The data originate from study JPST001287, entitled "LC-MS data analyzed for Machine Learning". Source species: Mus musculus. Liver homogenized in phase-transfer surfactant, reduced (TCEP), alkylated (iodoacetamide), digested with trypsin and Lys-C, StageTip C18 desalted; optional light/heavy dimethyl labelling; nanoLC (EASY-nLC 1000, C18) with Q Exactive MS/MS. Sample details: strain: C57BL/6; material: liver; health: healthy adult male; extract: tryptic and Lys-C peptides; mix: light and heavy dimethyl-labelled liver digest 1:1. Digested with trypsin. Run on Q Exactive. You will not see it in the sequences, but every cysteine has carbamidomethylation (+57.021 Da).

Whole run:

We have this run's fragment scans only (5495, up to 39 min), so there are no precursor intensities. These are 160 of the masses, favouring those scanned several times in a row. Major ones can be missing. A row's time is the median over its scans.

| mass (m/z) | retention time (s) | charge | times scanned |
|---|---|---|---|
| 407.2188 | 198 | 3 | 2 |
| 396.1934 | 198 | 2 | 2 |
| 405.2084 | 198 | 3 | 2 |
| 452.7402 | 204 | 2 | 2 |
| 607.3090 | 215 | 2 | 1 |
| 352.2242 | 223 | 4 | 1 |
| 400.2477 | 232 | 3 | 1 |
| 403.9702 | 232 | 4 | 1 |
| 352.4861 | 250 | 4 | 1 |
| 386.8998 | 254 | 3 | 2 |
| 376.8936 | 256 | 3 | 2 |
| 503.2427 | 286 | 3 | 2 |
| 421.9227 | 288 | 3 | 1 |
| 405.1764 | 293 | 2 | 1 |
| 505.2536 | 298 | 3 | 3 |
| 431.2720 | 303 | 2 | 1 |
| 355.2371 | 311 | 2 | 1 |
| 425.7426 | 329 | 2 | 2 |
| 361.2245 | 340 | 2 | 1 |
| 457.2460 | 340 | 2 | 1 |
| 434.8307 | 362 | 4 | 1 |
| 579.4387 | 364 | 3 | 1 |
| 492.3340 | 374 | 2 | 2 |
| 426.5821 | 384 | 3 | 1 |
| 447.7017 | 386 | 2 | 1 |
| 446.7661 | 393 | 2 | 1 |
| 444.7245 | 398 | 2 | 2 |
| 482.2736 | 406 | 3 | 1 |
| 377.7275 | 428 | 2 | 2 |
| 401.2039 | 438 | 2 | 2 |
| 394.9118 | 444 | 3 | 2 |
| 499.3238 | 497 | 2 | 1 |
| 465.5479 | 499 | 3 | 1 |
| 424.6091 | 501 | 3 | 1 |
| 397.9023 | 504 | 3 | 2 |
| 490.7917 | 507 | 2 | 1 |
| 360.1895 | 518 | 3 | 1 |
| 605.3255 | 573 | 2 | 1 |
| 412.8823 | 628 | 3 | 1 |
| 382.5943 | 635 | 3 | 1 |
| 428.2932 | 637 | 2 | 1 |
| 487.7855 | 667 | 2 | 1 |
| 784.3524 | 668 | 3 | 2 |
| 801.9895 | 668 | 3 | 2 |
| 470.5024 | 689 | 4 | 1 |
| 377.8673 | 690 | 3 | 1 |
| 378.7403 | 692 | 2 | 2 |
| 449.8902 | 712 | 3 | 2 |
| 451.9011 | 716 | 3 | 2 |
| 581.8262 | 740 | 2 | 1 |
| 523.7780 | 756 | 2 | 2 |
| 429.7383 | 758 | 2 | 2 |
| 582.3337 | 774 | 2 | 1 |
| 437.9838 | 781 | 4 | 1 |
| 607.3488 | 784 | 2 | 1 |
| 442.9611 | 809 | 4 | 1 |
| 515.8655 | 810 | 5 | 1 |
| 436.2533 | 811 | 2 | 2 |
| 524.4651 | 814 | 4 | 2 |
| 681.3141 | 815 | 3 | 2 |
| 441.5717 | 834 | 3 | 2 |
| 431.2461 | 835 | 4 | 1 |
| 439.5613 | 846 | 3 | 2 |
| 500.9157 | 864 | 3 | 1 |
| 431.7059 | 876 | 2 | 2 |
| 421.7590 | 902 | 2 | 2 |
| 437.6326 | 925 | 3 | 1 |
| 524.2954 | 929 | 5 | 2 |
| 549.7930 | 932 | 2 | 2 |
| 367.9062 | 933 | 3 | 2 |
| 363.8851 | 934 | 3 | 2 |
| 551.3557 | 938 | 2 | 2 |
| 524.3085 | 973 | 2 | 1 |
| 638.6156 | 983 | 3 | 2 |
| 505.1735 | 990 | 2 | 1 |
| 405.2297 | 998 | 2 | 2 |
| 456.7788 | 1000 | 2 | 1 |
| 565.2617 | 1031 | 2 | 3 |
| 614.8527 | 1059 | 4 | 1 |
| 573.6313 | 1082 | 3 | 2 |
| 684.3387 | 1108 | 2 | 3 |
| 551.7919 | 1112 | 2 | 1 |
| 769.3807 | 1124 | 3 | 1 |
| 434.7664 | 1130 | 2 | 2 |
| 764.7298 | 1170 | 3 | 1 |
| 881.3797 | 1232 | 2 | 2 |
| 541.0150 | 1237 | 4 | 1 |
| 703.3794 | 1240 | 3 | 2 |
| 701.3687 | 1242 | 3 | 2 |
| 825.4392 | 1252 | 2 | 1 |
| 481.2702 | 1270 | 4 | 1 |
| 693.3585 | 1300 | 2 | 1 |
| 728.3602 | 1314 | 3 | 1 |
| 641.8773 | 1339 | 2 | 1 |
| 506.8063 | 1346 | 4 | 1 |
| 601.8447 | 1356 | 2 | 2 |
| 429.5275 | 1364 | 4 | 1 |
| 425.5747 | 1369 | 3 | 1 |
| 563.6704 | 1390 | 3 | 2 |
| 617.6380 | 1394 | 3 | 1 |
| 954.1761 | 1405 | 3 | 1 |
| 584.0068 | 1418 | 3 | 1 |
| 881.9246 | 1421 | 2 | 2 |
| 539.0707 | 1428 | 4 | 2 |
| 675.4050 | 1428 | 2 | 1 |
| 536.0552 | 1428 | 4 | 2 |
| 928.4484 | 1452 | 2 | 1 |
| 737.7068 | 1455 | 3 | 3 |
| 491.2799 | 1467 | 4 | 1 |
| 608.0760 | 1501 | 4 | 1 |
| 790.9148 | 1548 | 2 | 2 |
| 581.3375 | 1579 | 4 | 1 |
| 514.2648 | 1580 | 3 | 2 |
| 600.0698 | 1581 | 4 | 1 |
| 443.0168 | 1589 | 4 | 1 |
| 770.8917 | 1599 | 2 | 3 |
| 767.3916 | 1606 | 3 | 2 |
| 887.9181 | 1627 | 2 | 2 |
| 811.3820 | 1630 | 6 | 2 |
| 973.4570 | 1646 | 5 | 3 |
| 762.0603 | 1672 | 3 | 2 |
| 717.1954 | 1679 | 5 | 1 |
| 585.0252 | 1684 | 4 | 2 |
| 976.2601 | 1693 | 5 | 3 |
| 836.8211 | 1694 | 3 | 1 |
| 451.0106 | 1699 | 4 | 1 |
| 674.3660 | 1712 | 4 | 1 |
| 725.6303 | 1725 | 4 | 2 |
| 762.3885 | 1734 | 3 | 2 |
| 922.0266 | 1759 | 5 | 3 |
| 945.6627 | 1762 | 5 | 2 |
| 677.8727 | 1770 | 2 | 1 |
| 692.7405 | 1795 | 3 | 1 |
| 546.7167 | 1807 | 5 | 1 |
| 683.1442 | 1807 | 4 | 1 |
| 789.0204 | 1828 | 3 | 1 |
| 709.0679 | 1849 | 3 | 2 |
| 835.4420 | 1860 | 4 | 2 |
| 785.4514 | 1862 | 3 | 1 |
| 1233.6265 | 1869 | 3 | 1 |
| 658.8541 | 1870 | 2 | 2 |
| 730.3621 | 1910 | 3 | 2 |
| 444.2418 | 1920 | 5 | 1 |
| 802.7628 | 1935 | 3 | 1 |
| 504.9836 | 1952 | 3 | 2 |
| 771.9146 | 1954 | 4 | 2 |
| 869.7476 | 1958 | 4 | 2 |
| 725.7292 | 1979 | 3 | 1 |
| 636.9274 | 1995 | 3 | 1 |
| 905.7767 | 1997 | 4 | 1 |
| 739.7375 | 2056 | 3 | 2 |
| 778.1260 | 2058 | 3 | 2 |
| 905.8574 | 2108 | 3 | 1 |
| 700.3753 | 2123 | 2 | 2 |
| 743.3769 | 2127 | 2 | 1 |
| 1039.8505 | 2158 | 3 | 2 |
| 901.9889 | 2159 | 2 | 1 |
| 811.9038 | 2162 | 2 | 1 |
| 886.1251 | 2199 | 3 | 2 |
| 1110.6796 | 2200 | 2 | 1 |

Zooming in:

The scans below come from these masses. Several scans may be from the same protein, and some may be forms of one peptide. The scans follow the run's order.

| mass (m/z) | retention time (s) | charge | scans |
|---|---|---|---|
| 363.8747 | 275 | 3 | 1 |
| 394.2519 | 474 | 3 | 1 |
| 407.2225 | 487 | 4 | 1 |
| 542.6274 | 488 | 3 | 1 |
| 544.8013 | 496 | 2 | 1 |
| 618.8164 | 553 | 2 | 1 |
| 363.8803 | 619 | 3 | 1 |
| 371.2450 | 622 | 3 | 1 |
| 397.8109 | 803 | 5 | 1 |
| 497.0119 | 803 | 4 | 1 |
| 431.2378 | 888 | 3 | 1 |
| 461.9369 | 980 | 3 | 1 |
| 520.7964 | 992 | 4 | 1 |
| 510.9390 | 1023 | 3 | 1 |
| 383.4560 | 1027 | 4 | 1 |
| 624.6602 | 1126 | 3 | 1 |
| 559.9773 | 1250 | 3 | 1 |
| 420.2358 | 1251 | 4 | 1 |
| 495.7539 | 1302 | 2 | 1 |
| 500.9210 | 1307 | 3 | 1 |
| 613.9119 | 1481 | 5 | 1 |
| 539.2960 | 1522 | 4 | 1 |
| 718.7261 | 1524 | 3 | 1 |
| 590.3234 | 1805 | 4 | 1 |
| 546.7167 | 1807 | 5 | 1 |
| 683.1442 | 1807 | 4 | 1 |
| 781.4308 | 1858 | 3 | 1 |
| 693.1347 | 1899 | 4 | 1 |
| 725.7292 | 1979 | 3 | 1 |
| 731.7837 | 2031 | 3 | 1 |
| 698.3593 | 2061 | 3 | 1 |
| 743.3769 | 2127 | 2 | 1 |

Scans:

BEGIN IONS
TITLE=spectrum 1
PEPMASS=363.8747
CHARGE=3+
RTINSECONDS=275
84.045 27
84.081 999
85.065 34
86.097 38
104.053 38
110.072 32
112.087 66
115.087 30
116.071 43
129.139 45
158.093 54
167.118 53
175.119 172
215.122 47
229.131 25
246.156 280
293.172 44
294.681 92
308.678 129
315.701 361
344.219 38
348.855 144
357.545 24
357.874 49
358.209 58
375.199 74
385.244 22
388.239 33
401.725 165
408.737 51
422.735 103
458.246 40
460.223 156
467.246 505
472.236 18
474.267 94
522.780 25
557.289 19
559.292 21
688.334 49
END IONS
Putative IDs:
- [Dimethyl]-KMGDK[Dimethyl]VEAR (prob. 45%)
- K[Dimethyl]MGDK[Dimethyl]VEAR (prob. 45%)
From: Pyruvate carboxylase, mitochondrial (Pc, Q05920)
Peak annotations (best match):
* 175.119 = y1
* 246.156 = y2
* 375.199 = y3
* 474.267 = y4
* 315.701 = y5^2
* 401.725 = y7^2
* 467.246 = y8^2
* 460.223 = b4
* 308.678 = b5^2
* 358.209 = b6^2
* 422.735 = b7^2
* 158.093 = y1-NH3
* 229.131 = y2-NH3
* 129.139 = a1
* 357.874 = prec-H2O^3
* 385.244 = int(K[Dimethyl]VE)
* 84.045 = imm(E-H2O)
* 84.081 = imm(K-NH3)
* 104.053 = imm(M)
* 112.087 = imm(R-NH3)

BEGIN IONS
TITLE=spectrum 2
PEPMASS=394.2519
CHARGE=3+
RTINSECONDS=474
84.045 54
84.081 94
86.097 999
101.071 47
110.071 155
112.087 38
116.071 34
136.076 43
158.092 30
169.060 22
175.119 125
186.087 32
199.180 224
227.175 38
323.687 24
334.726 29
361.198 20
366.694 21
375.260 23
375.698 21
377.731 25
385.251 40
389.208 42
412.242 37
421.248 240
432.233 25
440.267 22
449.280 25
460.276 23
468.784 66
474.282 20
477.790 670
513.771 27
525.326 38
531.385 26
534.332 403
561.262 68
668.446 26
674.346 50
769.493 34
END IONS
Putative IDs:
- ILGQTHK[Dimethyl]K[Dimethyl]SL (prob. 90%)
From: Glucose-6-phosphatase catalytic subunit 1 (G6pc1, P35576)
Peak annotations:
* 375.260 = y3
* 531.385 = y4
* 668.446 = y5
* 334.726 = y5^2
* 769.493 = y6
* 385.251 = y6^2
* 449.280 = y7^2
* 477.790 = y8^2
* 534.332 = y9^2
* 227.175 = b2
* 525.326 = b9^2
* 468.784 = y8-H2O^2
* 199.180 = a2
* 158.092 = int(GQ-CO)
* 186.087 = int(GQ)
* 84.045 = imm(Q-NH3)
* 86.097 = imm(L/I)
* 101.071 = imm(Q)
* 110.071 = imm(H)

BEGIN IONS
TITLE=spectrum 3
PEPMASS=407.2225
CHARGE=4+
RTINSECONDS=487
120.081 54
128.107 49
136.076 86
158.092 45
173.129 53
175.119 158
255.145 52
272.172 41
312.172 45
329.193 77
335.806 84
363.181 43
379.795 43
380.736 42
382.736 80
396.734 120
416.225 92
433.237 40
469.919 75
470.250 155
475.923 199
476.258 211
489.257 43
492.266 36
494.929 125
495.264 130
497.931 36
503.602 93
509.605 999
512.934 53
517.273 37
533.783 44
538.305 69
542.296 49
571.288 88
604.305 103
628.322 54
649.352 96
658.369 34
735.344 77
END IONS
Putative IDs:
- VTQK[Dimethyl]SYK[Dimethyl]MSTSGPR (prob. 90%)
From: Keratin, type II cytoskeletal 8 (Krt8, P11679) (or a close relative)
Peak annotations:
* 175.119 = y1
* 272.172 = y2
* 329.193 = y3
* 416.225 = y4
* 517.273 = y5
* 604.305 = y6
* 735.344 = y7
* 571.288 = y10^2
* 475.923 = y12^3
* 509.605 = y13^3
* 433.237 = b11^3
* 158.092 = y1-NH3
* 255.145 = y2-NH3
* 173.129 = a2
* 136.076 = imm(Y)
* 476.258 = y12^3 iso1

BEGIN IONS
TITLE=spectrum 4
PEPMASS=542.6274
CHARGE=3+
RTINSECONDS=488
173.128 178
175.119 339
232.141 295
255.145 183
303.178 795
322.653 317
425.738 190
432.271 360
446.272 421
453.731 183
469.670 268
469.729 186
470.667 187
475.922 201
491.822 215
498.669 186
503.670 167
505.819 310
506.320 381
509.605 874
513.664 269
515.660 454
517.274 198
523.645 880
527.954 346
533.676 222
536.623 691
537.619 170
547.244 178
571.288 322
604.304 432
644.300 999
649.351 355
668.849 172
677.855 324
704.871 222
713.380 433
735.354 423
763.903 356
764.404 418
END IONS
The same neutral mass as scan 3, in a different charge state and at about the same time. The peaks in common include scan 3's y1, y5, y6, y10^2, y12^3 and y13^3.
Putative IDs:
- VTQK[Dimethyl]SYK[Dimethyl]MSTSGPR (prob. 90%)
From: Keratin, type II cytoskeletal 8 (Krt8, P11679) (or a close relative)
Peak annotations:
* 175.119 = y1
* 517.274 = y5
* 604.304 = y6
* 571.288 = y10^2
* 713.380 = y12^2
* 475.922 = y12^3
* 763.903 = y13^2
* 509.605 = y13^3
* 446.272 = b7^2
* 649.351 = b11^2
* 677.855 = b12^2
* 255.145 = y2-NH3
* 704.871 = y12-NH3^2
* 668.849 = b12-H2O^2
* 173.128 = a2
* 536.623 = prec-H2O^3
* 764.404 = y13^2 iso1

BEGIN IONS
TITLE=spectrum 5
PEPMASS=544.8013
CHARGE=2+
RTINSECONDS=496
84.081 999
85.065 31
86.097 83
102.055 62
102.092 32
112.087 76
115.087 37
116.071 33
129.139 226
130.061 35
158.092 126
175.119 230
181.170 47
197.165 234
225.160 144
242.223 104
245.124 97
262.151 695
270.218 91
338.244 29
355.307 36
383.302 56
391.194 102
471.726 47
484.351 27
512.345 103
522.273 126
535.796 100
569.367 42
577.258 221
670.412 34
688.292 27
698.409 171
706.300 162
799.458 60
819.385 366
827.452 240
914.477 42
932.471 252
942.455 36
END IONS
Putative IDs:
- [Dimethyl]-KLLEGEESR (prob. 80%)
- K[Dimethyl]LLEGEESR (prob. 10%)
From: Keratin, type II cytoskeletal 8 (Krt8, P11679) (or a close relative)
Peak annotations (best match):
* 175.119 = y1
* 262.151 = y2
* 391.194 = y3
* 577.258 = y5
* 706.300 = y6
* 819.385 = y7
* 932.471 = y8
* 270.218 = b2
* 383.302 = b3
* 512.345 = b4
* 569.367 = b5
* 698.409 = b6
* 827.452 = b7
* 914.477 = b8
* 158.092 = y1-NH3
* 245.124 = y2-NH3
* 688.292 = y6-H2O
* 129.139 = a1
* 242.223 = a2
* 355.307 = a3
* 484.351 = a4
* 670.412 = a6
* 799.458 = a7
* 535.796 = prec-H2O^2
* 84.081 = imm(K-NH3)
* 86.097 = imm(L/I)
* 102.055 = imm(E)
* 112.087 = imm(R-NH3)

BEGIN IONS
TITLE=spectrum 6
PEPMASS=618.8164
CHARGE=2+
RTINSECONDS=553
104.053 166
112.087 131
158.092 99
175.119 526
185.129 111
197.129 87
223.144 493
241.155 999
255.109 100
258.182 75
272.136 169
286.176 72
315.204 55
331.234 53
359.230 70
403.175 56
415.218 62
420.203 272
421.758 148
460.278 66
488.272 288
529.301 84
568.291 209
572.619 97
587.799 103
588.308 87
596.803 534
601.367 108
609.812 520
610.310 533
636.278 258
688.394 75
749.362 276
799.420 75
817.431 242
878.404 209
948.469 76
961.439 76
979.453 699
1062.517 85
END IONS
Putative IDs:
- TK[Dimethyl]TEISEMNR (prob. 90%)
From: Keratin, type II cytoskeletal 8 (Krt8, P11679) (or a close relative)
Peak annotations:
* 175.119 = y1
* 420.203 = y3
* 636.278 = y5
* 749.362 = y6
* 878.404 = y7
* 979.453 = y8
* 568.291 = y9^2
* 258.182 = b2
* 359.230 = b3
* 488.272 = b4
* 688.394 = b6
* 817.431 = b7
* 948.469 = b8
* 1062.517 = b9
* 158.092 = y1-NH3
* 272.136 = y2-NH3
* 403.175 = y3-NH3
* 961.439 = y8-H2O
* 241.155 = b2-NH3
* 799.420 = b7-H2O
* 331.234 = a3
* 460.278 = a4
* 609.812 = prec-H2O^2
* 104.053 = imm(M)
* 112.087 = imm(R-NH3)
* 610.310 = prec-H2O^2 iso1

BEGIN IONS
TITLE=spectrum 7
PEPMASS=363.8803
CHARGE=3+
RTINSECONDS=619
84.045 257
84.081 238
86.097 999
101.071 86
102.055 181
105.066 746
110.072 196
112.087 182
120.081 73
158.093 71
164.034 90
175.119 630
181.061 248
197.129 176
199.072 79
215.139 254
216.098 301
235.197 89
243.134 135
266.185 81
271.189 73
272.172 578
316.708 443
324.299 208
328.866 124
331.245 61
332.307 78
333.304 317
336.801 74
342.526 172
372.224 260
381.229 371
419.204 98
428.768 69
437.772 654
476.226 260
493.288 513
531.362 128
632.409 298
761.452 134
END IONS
Putative IDs:
- SQLETSLK[Dimethyl]R (prob. 90%)
From: Aflatoxin B1 aldehyde reductase member 2 (Akr7a2, Q8CG76)
Peak annotations:
* 175.119 = y1
* 331.245 = y2
* 531.362 = y4
* 266.185 = y4^2
* 632.409 = y5
* 316.708 = y5^2
* 761.452 = y6
* 381.229 = y6^2
* 437.772 = y7^2
* 216.098 = b2
* 158.093 = y1-NH3
* 372.224 = y6-H2O^2
* 428.768 = y7-H2O^2
* 493.288 = y8-NH3^2
* 199.072 = b2-NH3
* 215.139 = int(LE-CO)
* 243.134 = int(LE)
* 84.045 = imm(E-H2O)
* 86.097 = imm(L/I)
* 101.071 = imm(Q)
* 102.055 = imm(E)
* 112.087 = imm(R-NH3)

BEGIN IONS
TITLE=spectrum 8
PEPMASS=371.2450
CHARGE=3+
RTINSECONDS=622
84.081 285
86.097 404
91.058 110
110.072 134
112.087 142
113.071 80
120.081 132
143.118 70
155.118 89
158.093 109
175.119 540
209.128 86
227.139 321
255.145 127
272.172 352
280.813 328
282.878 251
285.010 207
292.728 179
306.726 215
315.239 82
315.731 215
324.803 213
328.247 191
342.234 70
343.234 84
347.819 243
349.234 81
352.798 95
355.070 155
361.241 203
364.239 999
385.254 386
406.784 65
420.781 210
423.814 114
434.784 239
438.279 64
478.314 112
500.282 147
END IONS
Putative IDs:
- SK[Dimethyl]VLK[Dimethyl]DLPR (prob. 90%)
From: Pyruvate carboxylase, mitochondrial (Pc, Q05920)
Peak annotations:
* 175.119 = y1
* 272.172 = y2
* 385.254 = y3
* 500.282 = y4
* 434.784 = y7^2
* 342.234 = y8^3
* 343.234 = b3
* 306.726 = b5^2
* 364.239 = b6^2
* 420.781 = b7^2
* 158.093 = y1-NH3
* 255.145 = y2-NH3
* 227.139 = b2-NH3
* 315.239 = a3
* 86.097 = imm(L/I)
* 112.087 = imm(R-NH3)

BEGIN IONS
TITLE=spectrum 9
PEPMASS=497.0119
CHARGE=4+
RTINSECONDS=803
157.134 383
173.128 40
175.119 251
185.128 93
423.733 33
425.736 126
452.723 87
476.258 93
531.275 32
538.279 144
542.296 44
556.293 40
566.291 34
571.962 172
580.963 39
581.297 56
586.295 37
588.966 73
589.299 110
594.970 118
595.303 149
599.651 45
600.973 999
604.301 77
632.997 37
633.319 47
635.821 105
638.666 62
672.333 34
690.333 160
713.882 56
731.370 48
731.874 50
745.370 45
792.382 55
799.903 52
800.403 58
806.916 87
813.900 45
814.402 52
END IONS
Putative IDs:
- ALSTGEK[Dimethyl]GFGYK[Dimethyl]GSSFHR (prob. 90%)
From: Peptidyl-prolyl cis-trans isomerase A (Ppia, P17742)
Peak annotations:
* 175.119 = y1
* 690.333 = y6
* 423.733 = y7^2
* 635.821 = y11^2
* 713.882 = y12^2
* 476.258 = y12^3
* 806.916 = y14^2
* 538.279 = y14^3
* 571.962 = y15^3
* 600.973 = y16^3
* 638.666 = y17^3
* 185.128 = b2
* 157.134 = a2

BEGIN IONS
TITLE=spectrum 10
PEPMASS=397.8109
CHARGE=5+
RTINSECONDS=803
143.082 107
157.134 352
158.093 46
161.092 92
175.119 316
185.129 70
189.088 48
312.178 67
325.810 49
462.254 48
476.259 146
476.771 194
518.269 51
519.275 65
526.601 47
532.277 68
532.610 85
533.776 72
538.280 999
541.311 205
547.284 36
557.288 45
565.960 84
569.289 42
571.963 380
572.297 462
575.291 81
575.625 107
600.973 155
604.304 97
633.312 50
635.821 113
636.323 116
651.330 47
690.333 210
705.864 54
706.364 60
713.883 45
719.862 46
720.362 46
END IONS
Same neutral mass as scan 9, in a different charge state and at about the same time. Recurring here: scan 9's y1, y6, y11^2, y12^2, y12^3, y14^3, y15^3 and y16^3.
Putative IDs:
- ALSTGEK[Dimethyl]GFGYK[Dimethyl]GSSFHR (prob. 85%)
- none of these (prob. 15%)
From: Peptidyl-prolyl cis-trans isomerase A (Ppia, P17742)
Peak annotations:
* 175.119 = y1
* 312.178 = y2
* 633.312 = y5
* 690.333 = y6
* 533.776 = y9^2
* 635.821 = y11^2
* 713.883 = y12^2
* 476.259 = y12^3
* 519.275 = y13^3
* 538.280 = y14^3
* 571.963 = y15^3
* 600.973 = y16^3
* 185.129 = b2
* 604.304 = b17^3
* 158.093 = y1-NH3
* 157.134 = a2
* 161.092 = int(ST-CO)
* 189.088 = int(ST)
* 572.297 = y15^3 iso1
* 636.323 = y11^2 iso1

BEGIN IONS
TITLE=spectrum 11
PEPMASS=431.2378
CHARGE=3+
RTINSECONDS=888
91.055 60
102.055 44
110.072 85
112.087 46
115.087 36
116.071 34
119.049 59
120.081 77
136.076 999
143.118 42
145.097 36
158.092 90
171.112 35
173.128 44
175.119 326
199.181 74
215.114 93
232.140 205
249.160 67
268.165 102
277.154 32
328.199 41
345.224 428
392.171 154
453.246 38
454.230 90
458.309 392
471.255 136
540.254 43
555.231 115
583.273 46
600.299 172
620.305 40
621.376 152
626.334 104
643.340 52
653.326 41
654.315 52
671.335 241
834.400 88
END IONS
Putative IDs:
- QK[Dimethyl]ADEAYLIGR (prob. 90%)
From: Pyruvate carboxylase, mitochondrial (Pc, Q05920)
Peak annotations:
* 175.119 = y1
* 232.140 = y2
* 345.224 = y3
* 458.309 = y4
* 621.376 = y5
* 471.255 = b4
* 600.299 = b5
* 671.335 = b6
* 834.400 = b7
* 158.092 = y1-NH3
* 215.114 = y2-NH3
* 328.199 = y3-NH3
* 268.165 = b2-NH3
* 453.246 = b4-H2O
* 454.230 = b4-NH3
* 583.273 = b5-NH3
* 653.326 = b6-H2O
* 654.315 = b6-NH3
* 643.340 = a6
* 143.118 = int(IG-CO)
* 171.112 = int(IG)
* 249.160 = int(YL-CO)
* 277.154 = int(YL)
* 102.055 = imm(E)
* 112.087 = imm(R-NH3)
* 136.076 = imm(Y)

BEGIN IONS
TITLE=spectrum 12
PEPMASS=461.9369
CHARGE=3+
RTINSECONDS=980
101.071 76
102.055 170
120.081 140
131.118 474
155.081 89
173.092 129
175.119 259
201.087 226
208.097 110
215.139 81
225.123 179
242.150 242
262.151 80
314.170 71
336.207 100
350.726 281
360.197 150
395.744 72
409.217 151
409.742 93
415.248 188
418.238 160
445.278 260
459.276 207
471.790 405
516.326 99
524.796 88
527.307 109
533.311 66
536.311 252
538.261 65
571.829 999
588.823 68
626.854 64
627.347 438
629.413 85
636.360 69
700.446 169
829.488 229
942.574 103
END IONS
Putative IDs:
- LQAEIEALK[Dimethyl]GQR (prob. 90%)
From: Keratin, type II cytoskeletal 8 (Krt8, P11679) (or a close relative)
Peak annotations:
* 175.119 = y1
* 360.197 = y3
* 516.326 = y4
* 629.413 = y5
* 700.446 = y6
* 350.726 = y6^2
* 829.488 = y7
* 415.248 = y7^2
* 942.574 = y8
* 471.790 = y8^2
* 536.311 = y9^2
* 571.829 = y10^2
* 242.150 = b2
* 527.307 = y9-H2O^2
* 626.854 = y11-H2O^2
* 627.347 = y11-NH3^2
* 225.123 = b2-NH3
* 173.092 = int(AE-CO)
* 201.087 = int(AE)
* 314.170 = int(AEI)
* 101.071 = imm(Q)
* 102.055 = imm(E)

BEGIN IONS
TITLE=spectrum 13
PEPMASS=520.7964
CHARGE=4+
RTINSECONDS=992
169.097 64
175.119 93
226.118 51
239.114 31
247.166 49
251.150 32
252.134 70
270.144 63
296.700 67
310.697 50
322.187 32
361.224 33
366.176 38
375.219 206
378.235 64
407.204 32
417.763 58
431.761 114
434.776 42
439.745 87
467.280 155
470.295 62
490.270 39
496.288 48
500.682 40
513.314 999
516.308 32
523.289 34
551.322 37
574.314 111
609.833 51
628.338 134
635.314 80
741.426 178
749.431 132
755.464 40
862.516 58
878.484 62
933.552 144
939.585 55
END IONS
Putative IDs:
- HQK[Dimethyl]VVEIAPATHLDPQLR (prob. 85%)
- none of these (prob. 15%)
From: Pyruvate carboxylase, mitochondrial (Pc, Q05920)
Peak annotations:
* 175.119 = y1
* 513.314 = y4
* 628.338 = y5
* 741.426 = y6
* 878.484 = y7
* 439.745 = y7^2
* 490.270 = y8^2
* 574.314 = y10^2
* 609.833 = y11^2
* 310.697 = b5^2
* 749.431 = b6
* 375.219 = b6^2
* 862.516 = b7
* 431.761 = b7^2
* 933.552 = b8
* 467.280 = b8^2
* 551.322 = b10^2
* 523.289 = b14^3
* 496.288 = y4-NH3
* 169.097 = int(AP)
* 226.118 = int(PQ)
* 239.114 = int(TH)
* 251.150 = int(HL)
* 252.134 = int(PAT-H2O)
* 270.144 = int(PAT)
* 366.176 = int(HLD)
* 407.204 = int(PATH)
* 635.314 = int(PATHLD)

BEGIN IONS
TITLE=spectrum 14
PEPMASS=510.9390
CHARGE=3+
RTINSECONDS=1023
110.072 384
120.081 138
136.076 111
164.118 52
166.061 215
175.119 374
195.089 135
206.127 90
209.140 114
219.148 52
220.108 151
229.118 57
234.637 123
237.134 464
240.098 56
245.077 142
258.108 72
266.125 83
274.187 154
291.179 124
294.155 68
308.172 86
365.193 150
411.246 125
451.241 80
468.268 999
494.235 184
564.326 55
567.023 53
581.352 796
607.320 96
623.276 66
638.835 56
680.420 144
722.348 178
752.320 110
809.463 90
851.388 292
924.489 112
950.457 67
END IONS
Putative IDs:
- VHQEIDEVIGHVR (prob. 99%)
From: Cytochrome P450 2D26 (Cyp2d26, Q8CIM7)
Peak annotations:
* 175.119 = y1
* 274.187 = y2
* 411.246 = y3
* 206.127 = y3^2
* 468.268 = y4
* 234.637 = y4^2
* 581.352 = y5
* 291.179 = y5^2
* 680.420 = y6
* 809.463 = y7
* 924.489 = y8
* 237.134 = b2
* 365.193 = b3
* 494.235 = b4
* 607.320 = b5
* 722.348 = b6
* 851.388 = b7
* 950.457 = b8
* 451.241 = y4-NH3
* 564.326 = y5-NH3
* 638.835 = y11-H2O^2
* 209.140 = a2
* 195.089 = int(GH)
* 229.118 = int(ID)
* 240.098 = int(QE-H2O)
* 245.077 = int(DE)
* 258.108 = int(QE)
* 266.125 = int(HQ)
* 294.155 = int(GHV)
* 308.172 = int(IGH)
* 110.072 = imm(H)

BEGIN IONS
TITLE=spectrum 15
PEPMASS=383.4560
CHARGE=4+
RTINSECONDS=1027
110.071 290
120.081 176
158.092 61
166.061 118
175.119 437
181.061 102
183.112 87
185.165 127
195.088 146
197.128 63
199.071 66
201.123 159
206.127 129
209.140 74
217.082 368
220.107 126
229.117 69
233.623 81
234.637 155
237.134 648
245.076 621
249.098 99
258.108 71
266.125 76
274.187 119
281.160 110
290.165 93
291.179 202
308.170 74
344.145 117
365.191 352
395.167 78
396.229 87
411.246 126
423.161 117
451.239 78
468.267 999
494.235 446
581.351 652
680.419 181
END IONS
Same neutral mass as scan 14, at another charge and at about the same time. Shared peaks include scan 14's y2, y3, y3^2, y4, y4^2, y5, y5^2 and y6.
Putative IDs:
- VHQEIDEVIGHVR (prob. 99%)
From: Cytochrome P450 2D26 (Cyp2d26, Q8CIM7)
Peak annotations:
* 175.119 = y1
* 274.187 = y2
* 411.246 = y3
* 206.127 = y3^2
* 468.267 = y4
* 234.637 = y4^2
* 581.351 = y5
* 291.179 = y5^2
* 680.419 = y6
* 237.134 = b2
* 365.191 = b3
* 494.235 = b4
* 158.092 = y1-NH3
* 451.239 = y4-NH3
* 396.229 = y7-H2O^2
* 209.140 = a2
* 195.088 = int(GH)
* 201.123 = int(ID-CO)
* 217.082 = int(DE-CO)
* 229.117 = int(ID)
* 245.076 = int(DE)
* 258.108 = int(QE)
* 266.125 = int(HQ)
* 308.170 = int(IGH)
* 344.145 = int(DEV)
* 395.167 = int(HQE)
* 110.071 = imm(H)

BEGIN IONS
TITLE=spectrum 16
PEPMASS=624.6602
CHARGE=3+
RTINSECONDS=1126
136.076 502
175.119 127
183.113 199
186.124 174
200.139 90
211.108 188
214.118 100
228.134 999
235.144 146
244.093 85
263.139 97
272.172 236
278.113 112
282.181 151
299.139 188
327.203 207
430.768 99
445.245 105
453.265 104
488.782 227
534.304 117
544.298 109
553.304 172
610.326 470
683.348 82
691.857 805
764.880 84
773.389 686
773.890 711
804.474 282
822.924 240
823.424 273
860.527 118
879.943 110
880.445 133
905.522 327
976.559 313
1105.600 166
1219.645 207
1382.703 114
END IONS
Putative IDs:
- INVYYNEATGGK[Dimethyl]YVPR (prob. 85%)
- none of these (prob. 15%)
From: Tubulin beta-4B chain (Tubb4b, P68372)
Peak annotations:
* 175.119 = y1
* 272.172 = y2
* 186.124 = y3^2
* 534.304 = y4
* 804.474 = y7
* 905.522 = y8
* 453.265 = y8^2
* 976.559 = y9
* 488.782 = y9^2
* 1105.600 = y10
* 553.304 = y10^2
* 1219.645 = y11
* 610.326 = y11^2
* 1382.703 = y12
* 691.857 = y12^2
* 773.389 = y13^2
* 822.924 = y14^2
* 879.943 = y15^2
* 228.134 = b2
* 327.203 = b3
* 544.298 = y10-H2O^2
* 683.348 = y12-NH3^2
* 764.880 = y13-NH3^2
* 211.108 = b2-NH3
* 200.139 = a2
* 214.118 = int(NV)
* 235.144 = int(VY-CO)
* 244.093 = int(NE)
* 263.139 = int(VY)
* 278.113 = int(YN)
* 136.076 = imm(Y)
* 773.890 = y13^2 iso1
* 823.424 = y14^2 iso1
* 880.445 = y15^2 iso1

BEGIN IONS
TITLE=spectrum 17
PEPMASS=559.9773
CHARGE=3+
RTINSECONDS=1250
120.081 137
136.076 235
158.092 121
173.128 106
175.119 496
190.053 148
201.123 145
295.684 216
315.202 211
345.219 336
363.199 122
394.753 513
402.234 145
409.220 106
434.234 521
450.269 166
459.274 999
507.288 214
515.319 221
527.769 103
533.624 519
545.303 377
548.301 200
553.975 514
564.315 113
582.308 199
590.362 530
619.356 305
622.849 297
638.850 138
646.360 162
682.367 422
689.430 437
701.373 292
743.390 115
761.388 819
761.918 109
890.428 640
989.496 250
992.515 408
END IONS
Putative IDs:
- GTK[Dimethyl]SLMDEVVK[Dimethyl]ATSR (prob. 85%)
- none of these (prob. 15%)
From: Phosphoglycerate kinase 1 (Pgk1, P09411)
Peak annotations:
* 175.119 = y1
* 363.199 = y3
* 434.234 = y4
* 590.362 = y5
* 295.684 = y5^2
* 689.430 = y6
* 345.219 = y6^2
* 394.753 = y7^2
* 459.274 = y8^2
* 582.308 = y10^2
* 638.850 = y11^2
* 682.367 = y12^2
* 507.288 = y13^3
* 315.202 = b3
* 402.234 = b4
* 515.319 = b5
* 646.360 = b6
* 761.388 = b7
* 890.428 = b8
* 989.496 = b9
* 622.849 = b11^2
* 158.092 = y1-NH3
* 450.269 = y8-H2O^2
* 553.975 = prec-H2O^3
* 173.128 = int(SL-CO)
* 201.123 = int(SL)

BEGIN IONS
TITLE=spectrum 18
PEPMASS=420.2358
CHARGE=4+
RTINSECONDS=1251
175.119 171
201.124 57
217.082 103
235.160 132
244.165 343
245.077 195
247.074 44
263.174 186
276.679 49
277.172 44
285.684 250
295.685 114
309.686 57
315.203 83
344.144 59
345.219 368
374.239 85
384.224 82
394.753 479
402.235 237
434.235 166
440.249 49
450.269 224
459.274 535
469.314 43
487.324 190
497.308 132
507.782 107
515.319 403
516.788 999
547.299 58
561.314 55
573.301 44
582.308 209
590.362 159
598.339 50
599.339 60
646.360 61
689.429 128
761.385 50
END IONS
Same neutral mass as scan 17, at another charge and at about the same time. The peaks in common include that scan's y4, y5, y5^2, y6, y6^2, y7^2, y8^2 and y10^2.
Putative IDs:
- GTK[Dimethyl]SLMDEVVK[Dimethyl]ATSR (prob. 85%)
- none of these (prob. 15%)
From: Phosphoglycerate kinase 1 (Pgk1, P09411)
Peak annotations:
* 175.119 = y1
* 434.235 = y4
* 590.362 = y5
* 295.685 = y5^2
* 689.429 = y6
* 345.219 = y6^2
* 394.753 = y7^2
* 459.274 = y8^2
* 516.788 = y9^2
* 582.308 = y10^2
* 315.203 = b3
* 402.235 = b4
* 515.319 = b5
* 646.360 = b6
* 761.385 = b7
* 450.269 = y8-H2O^2
* 507.782 = y9-H2O^2
* 573.301 = y10-H2O^2
* 384.224 = b4-H2O
* 497.308 = b5-H2O
* 374.239 = a4
* 487.324 = a5
* 201.124 = int(SL)
* 217.082 = int(DE-CO)
* 244.165 = int(K[Dimethyl]S)
* 245.077 = int(DE)
* 247.074 = int(MD)
* 344.144 = int(DEV)

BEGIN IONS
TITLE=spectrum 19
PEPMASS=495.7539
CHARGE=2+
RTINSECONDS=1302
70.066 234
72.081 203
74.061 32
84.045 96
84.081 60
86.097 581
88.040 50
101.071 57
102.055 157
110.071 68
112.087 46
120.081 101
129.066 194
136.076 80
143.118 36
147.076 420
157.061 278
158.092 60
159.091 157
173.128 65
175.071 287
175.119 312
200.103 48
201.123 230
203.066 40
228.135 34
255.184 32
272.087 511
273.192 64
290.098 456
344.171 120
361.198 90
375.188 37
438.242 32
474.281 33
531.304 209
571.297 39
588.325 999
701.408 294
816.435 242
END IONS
Putative IDs:
- SSDLGGLWR (prob. 99%)
From: Flavin-containing monooxygenase 1 (Fmo1, P50285)
Peak annotations:
* 175.119 = y1
* 361.198 = y2
* 474.281 = y3
* 531.304 = y4
* 588.325 = y5
* 701.408 = y6
* 816.435 = y7
* 175.071 = b2
* 290.098 = b3
* 158.092 = y1-NH3
* 344.171 = y2-NH3
* 571.297 = y5-NH3
* 157.061 = b2-H2O
* 272.087 = b3-H2O
* 147.076 = a2
* 203.066 = int(SD)
* 228.135 = int(LGG)
* 86.097 = imm(L/I)
* 88.040 = imm(D)
* 112.087 = imm(R-NH3)
* 159.091 = imm(W)

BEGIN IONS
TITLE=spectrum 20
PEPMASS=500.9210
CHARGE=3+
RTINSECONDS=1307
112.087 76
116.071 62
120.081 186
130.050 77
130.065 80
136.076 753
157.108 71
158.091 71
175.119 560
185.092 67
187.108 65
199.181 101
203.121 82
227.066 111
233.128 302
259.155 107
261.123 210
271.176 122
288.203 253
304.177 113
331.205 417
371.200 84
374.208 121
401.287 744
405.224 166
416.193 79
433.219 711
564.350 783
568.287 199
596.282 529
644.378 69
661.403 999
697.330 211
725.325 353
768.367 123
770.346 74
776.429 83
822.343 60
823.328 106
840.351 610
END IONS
Putative IDs:
- RFEYEDPYLIR (prob. 99%)
From: Cytochrome P450 2D10 (Cyp2d10, P24456) (or a close relative)
Peak annotations:
* 175.119 = y1
* 288.203 = y2
* 401.287 = y3
* 564.350 = y4
* 661.403 = y5
* 331.205 = y5^2
* 776.429 = y6
* 304.177 = b2
* 433.219 = b3
* 596.282 = b4
* 725.325 = b5
* 840.351 = b6
* 157.108 = y1-H2O
* 158.091 = y1-NH3
* 271.176 = y2-NH3
* 644.378 = y5-NH3
* 416.193 = b3-NH3
* 822.343 = b6-H2O
* 823.328 = b6-NH3
* 405.224 = a3
* 568.287 = a4
* 697.330 = a5
* 233.128 = int(PY-CO)
* 261.123 = int(PY)
* 374.208 = int(PYL)
* 112.087 = imm(R-NH3)
* 120.081 = imm(F)
* 136.076 = imm(Y)

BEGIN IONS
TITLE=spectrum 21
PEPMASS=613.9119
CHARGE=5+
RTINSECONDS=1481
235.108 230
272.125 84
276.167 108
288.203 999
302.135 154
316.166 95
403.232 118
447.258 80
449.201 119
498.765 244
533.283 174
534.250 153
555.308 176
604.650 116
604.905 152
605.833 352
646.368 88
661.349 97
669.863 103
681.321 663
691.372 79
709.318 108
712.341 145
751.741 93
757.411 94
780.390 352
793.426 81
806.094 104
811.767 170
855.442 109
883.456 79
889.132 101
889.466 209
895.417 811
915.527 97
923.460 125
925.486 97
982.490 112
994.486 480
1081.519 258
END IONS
Putative IDs:
- AEAETMYQIK[Dimethyl]YEELQTLAGK[Dimethyl]HGDDLR (prob. 75%)
- none of these (prob. 25%)
From: Keratin, type II cytoskeletal 8 (Krt8, P11679) (or a close relative), if the peptide is right
Peak annotations:
* 288.203 = y2
* 403.232 = y3
* 712.341 = y6
* 925.486 = y8
* 498.765 = y9^2
* 555.308 = y10^2
* 605.833 = y11^2
* 669.863 = y12^2
* 855.442 = y15^2
* 757.411 = y19^3
* 811.767 = y20^3
* 889.132 = y22^3
* 272.125 = b3
* 661.349 = y12-NH3^2
* 302.135 = int(AET)
* 889.466 = y22^3 iso1

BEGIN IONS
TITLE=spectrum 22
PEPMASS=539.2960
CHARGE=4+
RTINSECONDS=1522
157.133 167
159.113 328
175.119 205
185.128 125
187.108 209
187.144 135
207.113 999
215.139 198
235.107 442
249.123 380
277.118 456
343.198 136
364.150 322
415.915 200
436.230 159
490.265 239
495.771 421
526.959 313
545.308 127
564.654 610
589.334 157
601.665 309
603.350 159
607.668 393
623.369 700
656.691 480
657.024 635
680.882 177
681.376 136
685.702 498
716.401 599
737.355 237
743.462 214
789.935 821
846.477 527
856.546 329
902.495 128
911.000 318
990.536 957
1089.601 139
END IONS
Putative IDs:
- VSFELFADK[Dimethyl]VPK[Dimethyl]TAENFR (prob. 90%)
From: Peptidyl-prolyl cis-trans isomerase A (Ppia, P17742)
Peak annotations:
* 175.119 = y1
* 436.230 = y3
* 737.355 = y6
* 990.536 = y8
* 495.771 = y8^2
* 1089.601 = y9
* 545.308 = y9^2
* 623.369 = y10^2
* 415.915 = y10^3
* 680.882 = y11^2
* 716.401 = y12^2
* 789.935 = y13^2
* 526.959 = y13^3
* 846.477 = y14^2
* 564.654 = y14^3
* 911.000 = y15^2
* 607.668 = y15^3
* 656.691 = y16^3
* 685.702 = y17^3
* 187.108 = b2
* 159.113 = a2
* 207.113 = int(SF-CO)
* 235.107 = int(SF)
* 249.123 = int(FE-CO)
* 277.118 = int(FE)
* 343.198 = int(ADK[Dimethyl])
* 364.150 = int(SFE)
* 490.265 = int(FADK[Dimethyl])
* 657.024 = y16^3 iso1

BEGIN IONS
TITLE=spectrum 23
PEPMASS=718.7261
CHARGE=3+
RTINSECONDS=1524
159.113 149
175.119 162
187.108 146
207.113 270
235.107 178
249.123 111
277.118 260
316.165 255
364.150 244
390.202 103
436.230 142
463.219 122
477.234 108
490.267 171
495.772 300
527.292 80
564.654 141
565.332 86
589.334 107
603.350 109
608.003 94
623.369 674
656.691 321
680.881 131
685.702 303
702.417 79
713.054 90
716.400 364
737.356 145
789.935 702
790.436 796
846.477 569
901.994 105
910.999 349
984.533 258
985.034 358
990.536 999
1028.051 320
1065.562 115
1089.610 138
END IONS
The same neutral mass as scan 22, in a different charge state and at about the same time. The peaks in common include that scan's y10^2, y11^2, y12^2, y13^2, y14^2, y15^2, y16^3 and y17^3.
Putative IDs:
- VSFELFADK[Dimethyl]VPK[Dimethyl]TAENFR (prob. 90%)
From: Peptidyl-prolyl cis-trans isomerase A (Ppia, P17742)
Peak annotations:
* 175.119 = y1
* 436.230 = y3
* 737.356 = y6
* 990.536 = y8
* 495.772 = y8^2
* 1089.610 = y9
* 623.369 = y10^2
* 680.881 = y11^2
* 716.400 = y12^2
* 789.935 = y13^2
* 846.477 = y14^2
* 910.999 = y15^2
* 984.533 = y16^2
* 656.691 = y16^3
* 1028.051 = y17^2
* 685.702 = y17^3
* 187.108 = b2
* 463.219 = b4
* 1065.562 = b9
* 901.994 = y15-H2O^2
* 316.165 = b3-H2O
* 159.113 = a2
* 713.054 = prec-NH3^3
* 207.113 = int(SF-CO)
* 235.107 = int(SF)
* 249.123 = int(FE-CO)
* 277.118 = int(FE)
* 364.150 = int(SFE)
* 390.202 = int(FEL)
* 477.234 = int(SFEL)
* 490.267 = int(FADK[Dimethyl])
* 790.436 = y13^2 iso1
* 985.034 = y16^2 iso1

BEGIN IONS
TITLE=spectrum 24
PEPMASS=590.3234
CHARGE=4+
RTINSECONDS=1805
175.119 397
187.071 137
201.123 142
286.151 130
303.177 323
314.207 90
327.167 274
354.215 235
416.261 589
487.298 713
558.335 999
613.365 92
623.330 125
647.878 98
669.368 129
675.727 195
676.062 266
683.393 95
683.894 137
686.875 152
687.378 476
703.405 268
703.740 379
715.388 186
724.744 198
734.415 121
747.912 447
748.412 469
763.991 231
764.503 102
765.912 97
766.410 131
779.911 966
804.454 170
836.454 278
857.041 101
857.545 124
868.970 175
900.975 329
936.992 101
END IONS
Putative IDs:
- GEM[Oxidation]AIK[Dimethyl]DAQTK[Dimethyl]LAELEAALQR (prob. 80%)
- none of these (prob. 20%)
From: Keratin, type II cytoskeletal 8 (Krt8, P11679) (or a close relative), if the peptide is right
Peak annotations:
* 175.119 = y1
* 303.177 = y2
* 416.261 = y3
* 487.298 = y4
* 558.335 = y5
* 687.378 = y6
* 675.727 = y18^3
* 724.744 = y19^3
* 187.071 = b2
* 623.330 = b11^2
* 715.388 = b13^2
* 779.911 = b14^2
* 836.454 = b15^2
* 900.975 = b16^2
* 286.151 = y2-NH3
* 669.368 = y6-H2O
* 676.062 = y18^3 iso1

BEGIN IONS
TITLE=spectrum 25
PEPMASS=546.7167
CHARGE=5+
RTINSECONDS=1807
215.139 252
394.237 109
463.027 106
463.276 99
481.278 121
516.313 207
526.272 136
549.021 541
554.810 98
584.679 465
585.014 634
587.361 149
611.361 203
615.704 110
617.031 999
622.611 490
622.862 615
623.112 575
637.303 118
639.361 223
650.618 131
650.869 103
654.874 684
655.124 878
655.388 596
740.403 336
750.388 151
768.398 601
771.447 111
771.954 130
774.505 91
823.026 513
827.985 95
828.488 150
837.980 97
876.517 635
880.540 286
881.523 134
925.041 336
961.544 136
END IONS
Putative IDs:
- IEGRPGASLPPLNLK[Dimethyl]ELEK[Dimethyl]DLIDR (prob. 35%)
- none of these (prob. 65%)
From: Pyruvate carboxylase, mitochondrial (Pc, Q05920), if the peptide is right
Peak annotations:
* 516.313 = y4
* 394.237 = y6^2
* 771.447 = y12^2
* 827.985 = y13^2
* 876.517 = y14^2
* 584.679 = y14^3
* 925.041 = y15^2
* 617.031 = y15^3
* 768.398 = b8
* 750.388 = b8-H2O
* 215.139 = a2
* 740.403 = a8
* 585.014 = y14^3 iso1
* 771.954 = y12^2 iso1
* 828.488 = y13^2 iso1

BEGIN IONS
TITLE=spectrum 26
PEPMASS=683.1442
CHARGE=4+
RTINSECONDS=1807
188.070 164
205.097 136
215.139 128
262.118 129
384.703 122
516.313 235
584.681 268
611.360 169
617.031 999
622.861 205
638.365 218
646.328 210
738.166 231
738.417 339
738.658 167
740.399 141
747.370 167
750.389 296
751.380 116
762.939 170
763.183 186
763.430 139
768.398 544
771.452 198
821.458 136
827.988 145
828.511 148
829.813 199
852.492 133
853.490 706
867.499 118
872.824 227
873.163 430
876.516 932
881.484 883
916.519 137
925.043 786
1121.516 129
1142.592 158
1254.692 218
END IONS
Putative IDs:
- IEGRPGASLPPLNLK[Dimethyl]ELEK[Dimethyl]DLIDR (prob. 35%)
- none of these (prob. 65%)
From: Pyruvate carboxylase, mitochondrial (Pc, Q05920), if the peptide is right
Peak annotations:
* 516.313 = y4
* 771.452 = y12^2
* 827.988 = y13^2
* 876.516 = y14^2
* 584.681 = y14^3
* 925.043 = y15^2
* 617.031 = y15^3
* 829.813 = y22^3
* 872.824 = y23^3
* 768.398 = b8
* 384.703 = b8^2
* 881.484 = b9
* 852.492 = b23^3
* 762.939 = y12-NH3^2
* 750.389 = b8-H2O
* 751.380 = b8-NH3
* 215.139 = a2
* 853.490 = a9
* 873.163 = y23^3 iso1

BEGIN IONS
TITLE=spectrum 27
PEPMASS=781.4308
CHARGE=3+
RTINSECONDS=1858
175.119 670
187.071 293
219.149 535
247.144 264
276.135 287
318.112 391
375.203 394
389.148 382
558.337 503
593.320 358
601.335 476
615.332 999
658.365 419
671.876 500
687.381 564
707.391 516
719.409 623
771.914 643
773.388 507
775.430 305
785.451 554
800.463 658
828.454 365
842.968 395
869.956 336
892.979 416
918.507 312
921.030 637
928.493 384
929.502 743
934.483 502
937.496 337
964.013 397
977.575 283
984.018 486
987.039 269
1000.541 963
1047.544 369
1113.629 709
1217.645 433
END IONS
Putative IDs:
- GEMAIK[Dimethyl]DAQTK[Dimethyl]LAELEAALQR (prob. 90%)
From: Keratin, type II cytoskeletal 8 (Krt8, P11679) (or a close relative)
Peak annotations:
* 175.119 = y1
* 558.337 = y5
* 687.381 = y6
* 800.463 = y7
* 929.502 = y8
* 1000.541 = y9
* 1113.629 = y10
* 785.451 = y14^2
* 842.968 = y15^2
* 921.030 = y16^2
* 977.575 = y17^2
* 719.409 = y19^3
* 187.071 = b2
* 318.112 = b3
* 389.148 = b4
* 658.365 = b6
* 773.388 = b7
* 615.332 = b11^2
* 671.876 = b12^2
* 707.391 = b13^2
* 771.914 = b14^2
* 828.454 = b15^2
* 892.979 = b16^2
* 928.493 = b17^2
* 964.013 = b18^2
* 775.430 = prec-H2O^3

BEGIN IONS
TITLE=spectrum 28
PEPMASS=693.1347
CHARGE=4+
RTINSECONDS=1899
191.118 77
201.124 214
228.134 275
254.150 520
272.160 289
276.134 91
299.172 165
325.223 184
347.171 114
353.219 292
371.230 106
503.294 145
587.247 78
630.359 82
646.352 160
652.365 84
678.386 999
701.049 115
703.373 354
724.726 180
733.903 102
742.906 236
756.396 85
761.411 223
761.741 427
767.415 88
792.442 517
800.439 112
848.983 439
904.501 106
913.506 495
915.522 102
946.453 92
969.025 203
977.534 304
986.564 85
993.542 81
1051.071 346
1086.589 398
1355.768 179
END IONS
Putative IDs:
- GLTVVQAFQELVEPK[Dimethyl]K[Dimethyl]QDAESLQR (prob. 85%)
- none of these (prob. 15%)
From: Farnesyl pyrophosphate synthase (Fdps, Q920E5)
Peak annotations:
* 503.294 = y4
* 703.373 = y6
* 946.453 = y8
* 1355.768 = y11
* 678.386 = y11^2
* 742.906 = y12^2
* 792.442 = y13^2
* 848.983 = y14^2
* 913.506 = y15^2
* 977.534 = y16^2
* 1051.071 = y17^2
* 701.049 = y17^3
* 1086.589 = y18^2
* 724.726 = y18^3
* 767.415 = y19^3
* 800.439 = y20^3
* 272.160 = b3
* 371.230 = b4
* 733.903 = y12-H2O^2
* 904.501 = y15-H2O^2
* 969.025 = y16-NH3^2
* 254.150 = b3-H2O
* 353.219 = b4-H2O
* 652.365 = b7-NH3
* 201.124 = int(TV)
* 228.134 = int(VQ)
* 276.134 = int(FQ)
* 299.172 = int(VQA)
* 347.171 = int(QAF)

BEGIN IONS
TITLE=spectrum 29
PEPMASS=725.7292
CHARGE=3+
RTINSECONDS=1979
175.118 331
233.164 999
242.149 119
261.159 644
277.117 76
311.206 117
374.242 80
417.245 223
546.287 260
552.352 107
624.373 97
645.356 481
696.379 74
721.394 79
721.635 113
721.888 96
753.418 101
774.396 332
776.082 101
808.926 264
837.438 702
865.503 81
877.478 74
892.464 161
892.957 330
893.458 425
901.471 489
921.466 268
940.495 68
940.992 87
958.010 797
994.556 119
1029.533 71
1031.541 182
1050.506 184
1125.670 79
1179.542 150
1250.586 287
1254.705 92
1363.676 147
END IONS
Putative IDs:
- LFLQGPK[Dimethyl]IAEEFEVELER (prob. 85%)
- none of these (prob. 15%)
From: Pyruvate carboxylase, mitochondrial (Pc, Q05920)
Peak annotations:
* 175.118 = y1
* 417.245 = y3
* 546.287 = y4
* 645.356 = y5
* 774.396 = y6
* 921.466 = y7
* 1050.506 = y8
* 1179.542 = y9
* 1250.586 = y10
* 1363.676 = y11
* 808.926 = y13^2
* 837.438 = y14^2
* 901.471 = y15^2
* 958.010 = y16^2
* 1031.541 = y17^2
* 261.159 = b2
* 374.242 = b3
* 1125.670 = b10
* 1254.705 = b11
* 892.464 = y15-H2O^2
* 892.957 = y15-NH3^2
* 233.164 = a2
* 242.149 = int(LQ)
* 277.117 = int(EF)
* 311.206 = int(GPK[Dimethyl])
* 893.458 = y15-NH3^2 iso1

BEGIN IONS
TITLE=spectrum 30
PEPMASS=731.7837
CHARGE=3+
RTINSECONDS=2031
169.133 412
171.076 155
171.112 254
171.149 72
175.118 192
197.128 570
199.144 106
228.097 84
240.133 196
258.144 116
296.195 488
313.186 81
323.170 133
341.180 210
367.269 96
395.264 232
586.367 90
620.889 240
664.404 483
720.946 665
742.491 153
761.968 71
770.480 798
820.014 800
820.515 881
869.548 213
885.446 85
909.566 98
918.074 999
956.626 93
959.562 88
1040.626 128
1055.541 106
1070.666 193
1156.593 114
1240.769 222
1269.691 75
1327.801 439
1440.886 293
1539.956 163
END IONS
Putative IDs:
- IGSTPVVVLSGLNTIK[Dimethyl]QALVR (prob. 90%)
From: Cytochrome P450 1A2 (Cyp1a2, P00186) (or a close relative)
Peak annotations:
* 175.118 = y1
* 586.367 = y5
* 742.491 = y6
* 956.626 = y8
* 1070.666 = y9
* 1240.769 = y11
* 620.889 = y11^2
* 1327.801 = y12
* 664.404 = y12^2
* 1440.886 = y13
* 720.946 = y13^2
* 1539.956 = y14
* 770.480 = y14^2
* 820.014 = y15^2
* 869.548 = y16^2
* 918.074 = y17^2
* 1040.626 = y20^2
* 171.112 = b2
* 258.144 = b3
* 761.968 = y14-NH3^2
* 909.566 = y17-NH3^2
* 240.133 = b3-H2O
* 341.180 = b4-H2O
* 169.133 = int(PV-CO)
* 171.149 = int(VV-CO)
* 197.128 = int(PV)
* 199.144 = int(VV)
* 296.195 = int(PVV)
* 313.186 = int(QAL)
* 395.264 = int(PVVV)
* 820.515 = y15^2 iso1

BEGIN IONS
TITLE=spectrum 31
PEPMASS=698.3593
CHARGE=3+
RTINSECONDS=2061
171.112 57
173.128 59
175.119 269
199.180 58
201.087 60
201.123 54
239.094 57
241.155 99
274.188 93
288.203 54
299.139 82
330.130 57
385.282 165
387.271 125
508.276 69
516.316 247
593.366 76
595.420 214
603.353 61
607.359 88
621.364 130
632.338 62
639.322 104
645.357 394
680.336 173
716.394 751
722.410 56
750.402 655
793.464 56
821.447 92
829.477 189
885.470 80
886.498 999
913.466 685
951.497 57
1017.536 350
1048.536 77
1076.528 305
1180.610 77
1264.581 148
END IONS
Putative IDs:
- TK[Dimethyl]YSLEYYMGLAEELVR (prob. 85%)
- none of these (prob. 15%)
From: Pyruvate carboxylase, mitochondrial (Pc, Q05920)
Peak annotations:
* 175.119 = y1
* 274.188 = y2
* 387.271 = y3
* 516.316 = y4
* 645.357 = y5
* 716.394 = y6
* 829.477 = y7
* 886.498 = y8
* 1017.536 = y9
* 1180.610 = y10
* 508.276 = b4
* 621.364 = b5
* 750.402 = b6
* 913.466 = b7
* 1076.528 = b8
* 1264.581 = b10
* 241.155 = b2-NH3
* 603.353 = b5-H2O
* 680.336 = b11-H2O^2
* 593.366 = a5
* 722.410 = a6
* 885.470 = a7
* 1048.536 = a8
* 171.112 = int(GL)
* 173.128 = int(SL-CO)
* 201.087 = int(AE)
* 201.123 = int(SL)
* 330.130 = int(AEE)

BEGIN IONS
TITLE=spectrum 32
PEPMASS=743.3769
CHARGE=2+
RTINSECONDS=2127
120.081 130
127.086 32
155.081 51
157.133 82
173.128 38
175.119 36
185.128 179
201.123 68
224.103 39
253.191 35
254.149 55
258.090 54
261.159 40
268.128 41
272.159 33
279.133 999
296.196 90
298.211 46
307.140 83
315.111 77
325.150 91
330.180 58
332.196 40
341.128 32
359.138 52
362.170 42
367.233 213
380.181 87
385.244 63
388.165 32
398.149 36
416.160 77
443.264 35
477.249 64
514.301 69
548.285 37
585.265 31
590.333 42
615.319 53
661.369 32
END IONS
Putative IDs:
- LALSIFFGPCTPY (prob. 75%)
- none of these (prob. 25%)
From: Flavin-containing monooxygenase 1 (Fmo1, P50285), if the peptide is right
Peak annotations:
* 279.133 = y2
* 380.181 = y3
* 185.128 = b2
* 298.211 = b3
* 385.244 = b4
* 362.170 = y3-H2O
* 367.233 = b4-H2O
* 157.133 = a2
* 127.086 = int(GP-CO)
* 155.081 = int(GP)
* 173.128 = int(LS-CO)
* 201.123 = int(LS)
* 254.149 = int(ALS-H2O)
* 258.090 = int(PC)
* 261.159 = int(IF)
* 272.159 = int(ALS)
* 315.111 = int(GPC)
* 341.128 = int(PCT-H2O)
* 359.138 = int(PCT)
* 416.160 = int(GPCT)
* 120.081 = imm(F)

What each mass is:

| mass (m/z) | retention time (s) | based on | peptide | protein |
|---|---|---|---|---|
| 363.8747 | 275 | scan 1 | [Dimethyl]-KMGDK[Dimethyl]VEAR (site uncertain) | Pc |
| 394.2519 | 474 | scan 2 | ILGQTHK[Dimethyl]K[Dimethyl]SL | G6pc1 |
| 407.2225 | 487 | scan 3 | VTQK[Dimethyl]SYK[Dimethyl]MSTSGPR | Krt8 (or a close relative) |
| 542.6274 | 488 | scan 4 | VTQK[Dimethyl]SYK[Dimethyl]MSTSGPR | Krt8 (or a close relative) |
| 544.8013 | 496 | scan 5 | [Dimethyl]-KLLEGEESR (site uncertain) | Krt8 (or a close relative) |
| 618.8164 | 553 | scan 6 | TK[Dimethyl]TEISEMNR | Krt8 (or a close relative) |
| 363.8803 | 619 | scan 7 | SQLETSLK[Dimethyl]R | Akr7a2 |
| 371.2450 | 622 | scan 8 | SK[Dimethyl]VLK[Dimethyl]DLPR | Pc |
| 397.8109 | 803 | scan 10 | ALSTGEK[Dimethyl]GFGYK[Dimethyl]GSSFHR | Ppia |
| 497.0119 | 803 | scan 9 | ALSTGEK[Dimethyl]GFGYK[Dimethyl]GSSFHR | Ppia |
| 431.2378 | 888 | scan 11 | QK[Dimethyl]ADEAYLIGR | Pc |
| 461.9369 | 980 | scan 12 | LQAEIEALK[Dimethyl]GQR | Krt8 (or a close relative) |
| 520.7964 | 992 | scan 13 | HQK[Dimethyl]VVEIAPATHLDPQLR | Pc |
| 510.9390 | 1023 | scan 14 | VHQEIDEVIGHVR | Cyp2d26 |
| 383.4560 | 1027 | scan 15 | VHQEIDEVIGHVR | Cyp2d26 |
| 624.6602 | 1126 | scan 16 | INVYYNEATGGK[Dimethyl]YVPR | Tubb4b |
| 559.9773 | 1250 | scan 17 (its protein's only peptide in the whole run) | GTK[Dimethyl]SLMDEVVK[Dimethyl]ATSR | Pgk1 (rests on one peptide) |
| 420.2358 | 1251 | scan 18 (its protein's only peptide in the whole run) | GTK[Dimethyl]SLMDEVVK[Dimethyl]ATSR | Pgk1 (rests on one peptide) |
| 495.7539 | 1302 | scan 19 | SSDLGGLWR | Fmo1 |
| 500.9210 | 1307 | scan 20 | RFEYEDPYLIR | Cyp2d10 (or a close relative) |
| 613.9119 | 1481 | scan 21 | AEAETMYQIK[Dimethyl]YEELQTLAGK[Dimethyl]HGDDLR (uncertain) | Krt8 (or a close relative), if the peptide is right |
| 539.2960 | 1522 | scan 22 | VSFELFADK[Dimethyl]VPK[Dimethyl]TAENFR | Ppia |
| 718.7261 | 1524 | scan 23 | VSFELFADK[Dimethyl]VPK[Dimethyl]TAENFR | Ppia |
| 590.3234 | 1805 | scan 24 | GEM[Oxidation]AIK[Dimethyl]DAQTK[Dimethyl]LAELEAALQR (uncertain) | Krt8 (or a close relative), if the peptide is right |
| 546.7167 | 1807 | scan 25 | IEGRPGASLPPLNLK[Dimethyl]ELEK[Dimethyl]DLIDR (only a guess) | Pc, if the peptide is right |
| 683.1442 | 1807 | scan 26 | IEGRPGASLPPLNLK[Dimethyl]ELEK[Dimethyl]DLIDR (only a guess) | Pc, if the peptide is right |
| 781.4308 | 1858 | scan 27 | GEMAIK[Dimethyl]DAQTK[Dimethyl]LAELEAALQR | Krt8 (or a close relative) |
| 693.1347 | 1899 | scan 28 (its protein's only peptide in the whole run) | GLTVVQAFQELVEPK[Dimethyl]K[Dimethyl]QDAESLQR | Fdps (rests on one peptide) |
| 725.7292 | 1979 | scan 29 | LFLQGPK[Dimethyl]IAEEFEVELER | Pc |
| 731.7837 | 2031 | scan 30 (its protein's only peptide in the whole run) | IGSTPVVVLSGLNTIK[Dimethyl]QALVR | Cyp1a2 (or a close relative) (rests on one peptide) |
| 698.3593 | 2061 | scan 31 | TK[Dimethyl]YSLEYYMGLAEELVR | Pc |
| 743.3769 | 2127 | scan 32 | LALSIFFGPCTPY (uncertain) | Fmo1, if the peptide is right |

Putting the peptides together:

- Scans 1, 8, 11, 13, 29 and 31: 6 peptides of Pyruvate carboxylase, mitochondrial (Pc, Q05920). These scans cover residues 78-88, 148-156, 271-288, 716-732, 965-973 and 1037-1054 of its 1178 residues. Scans 25 and 26 may belong here too.
- Scans 3, 4, 5, 6, 12 and 27: 5 peptides of Keratin, type II cytoskeletal 8 (Krt8, P11679). These scans cover residues 5-18, 309-318, 323-334, 348-368 and 399-407 of its 490 residues. 1 of the peptides could also come from a close relative. Scans 21 and 24 may belong here too.
- Scans 9, 10, 22 and 23: 2 peptides of Peptidyl-prolyl cis-trans isomerase A (Ppia, P17742). These scans cover residues 20-55 of its 164 residues.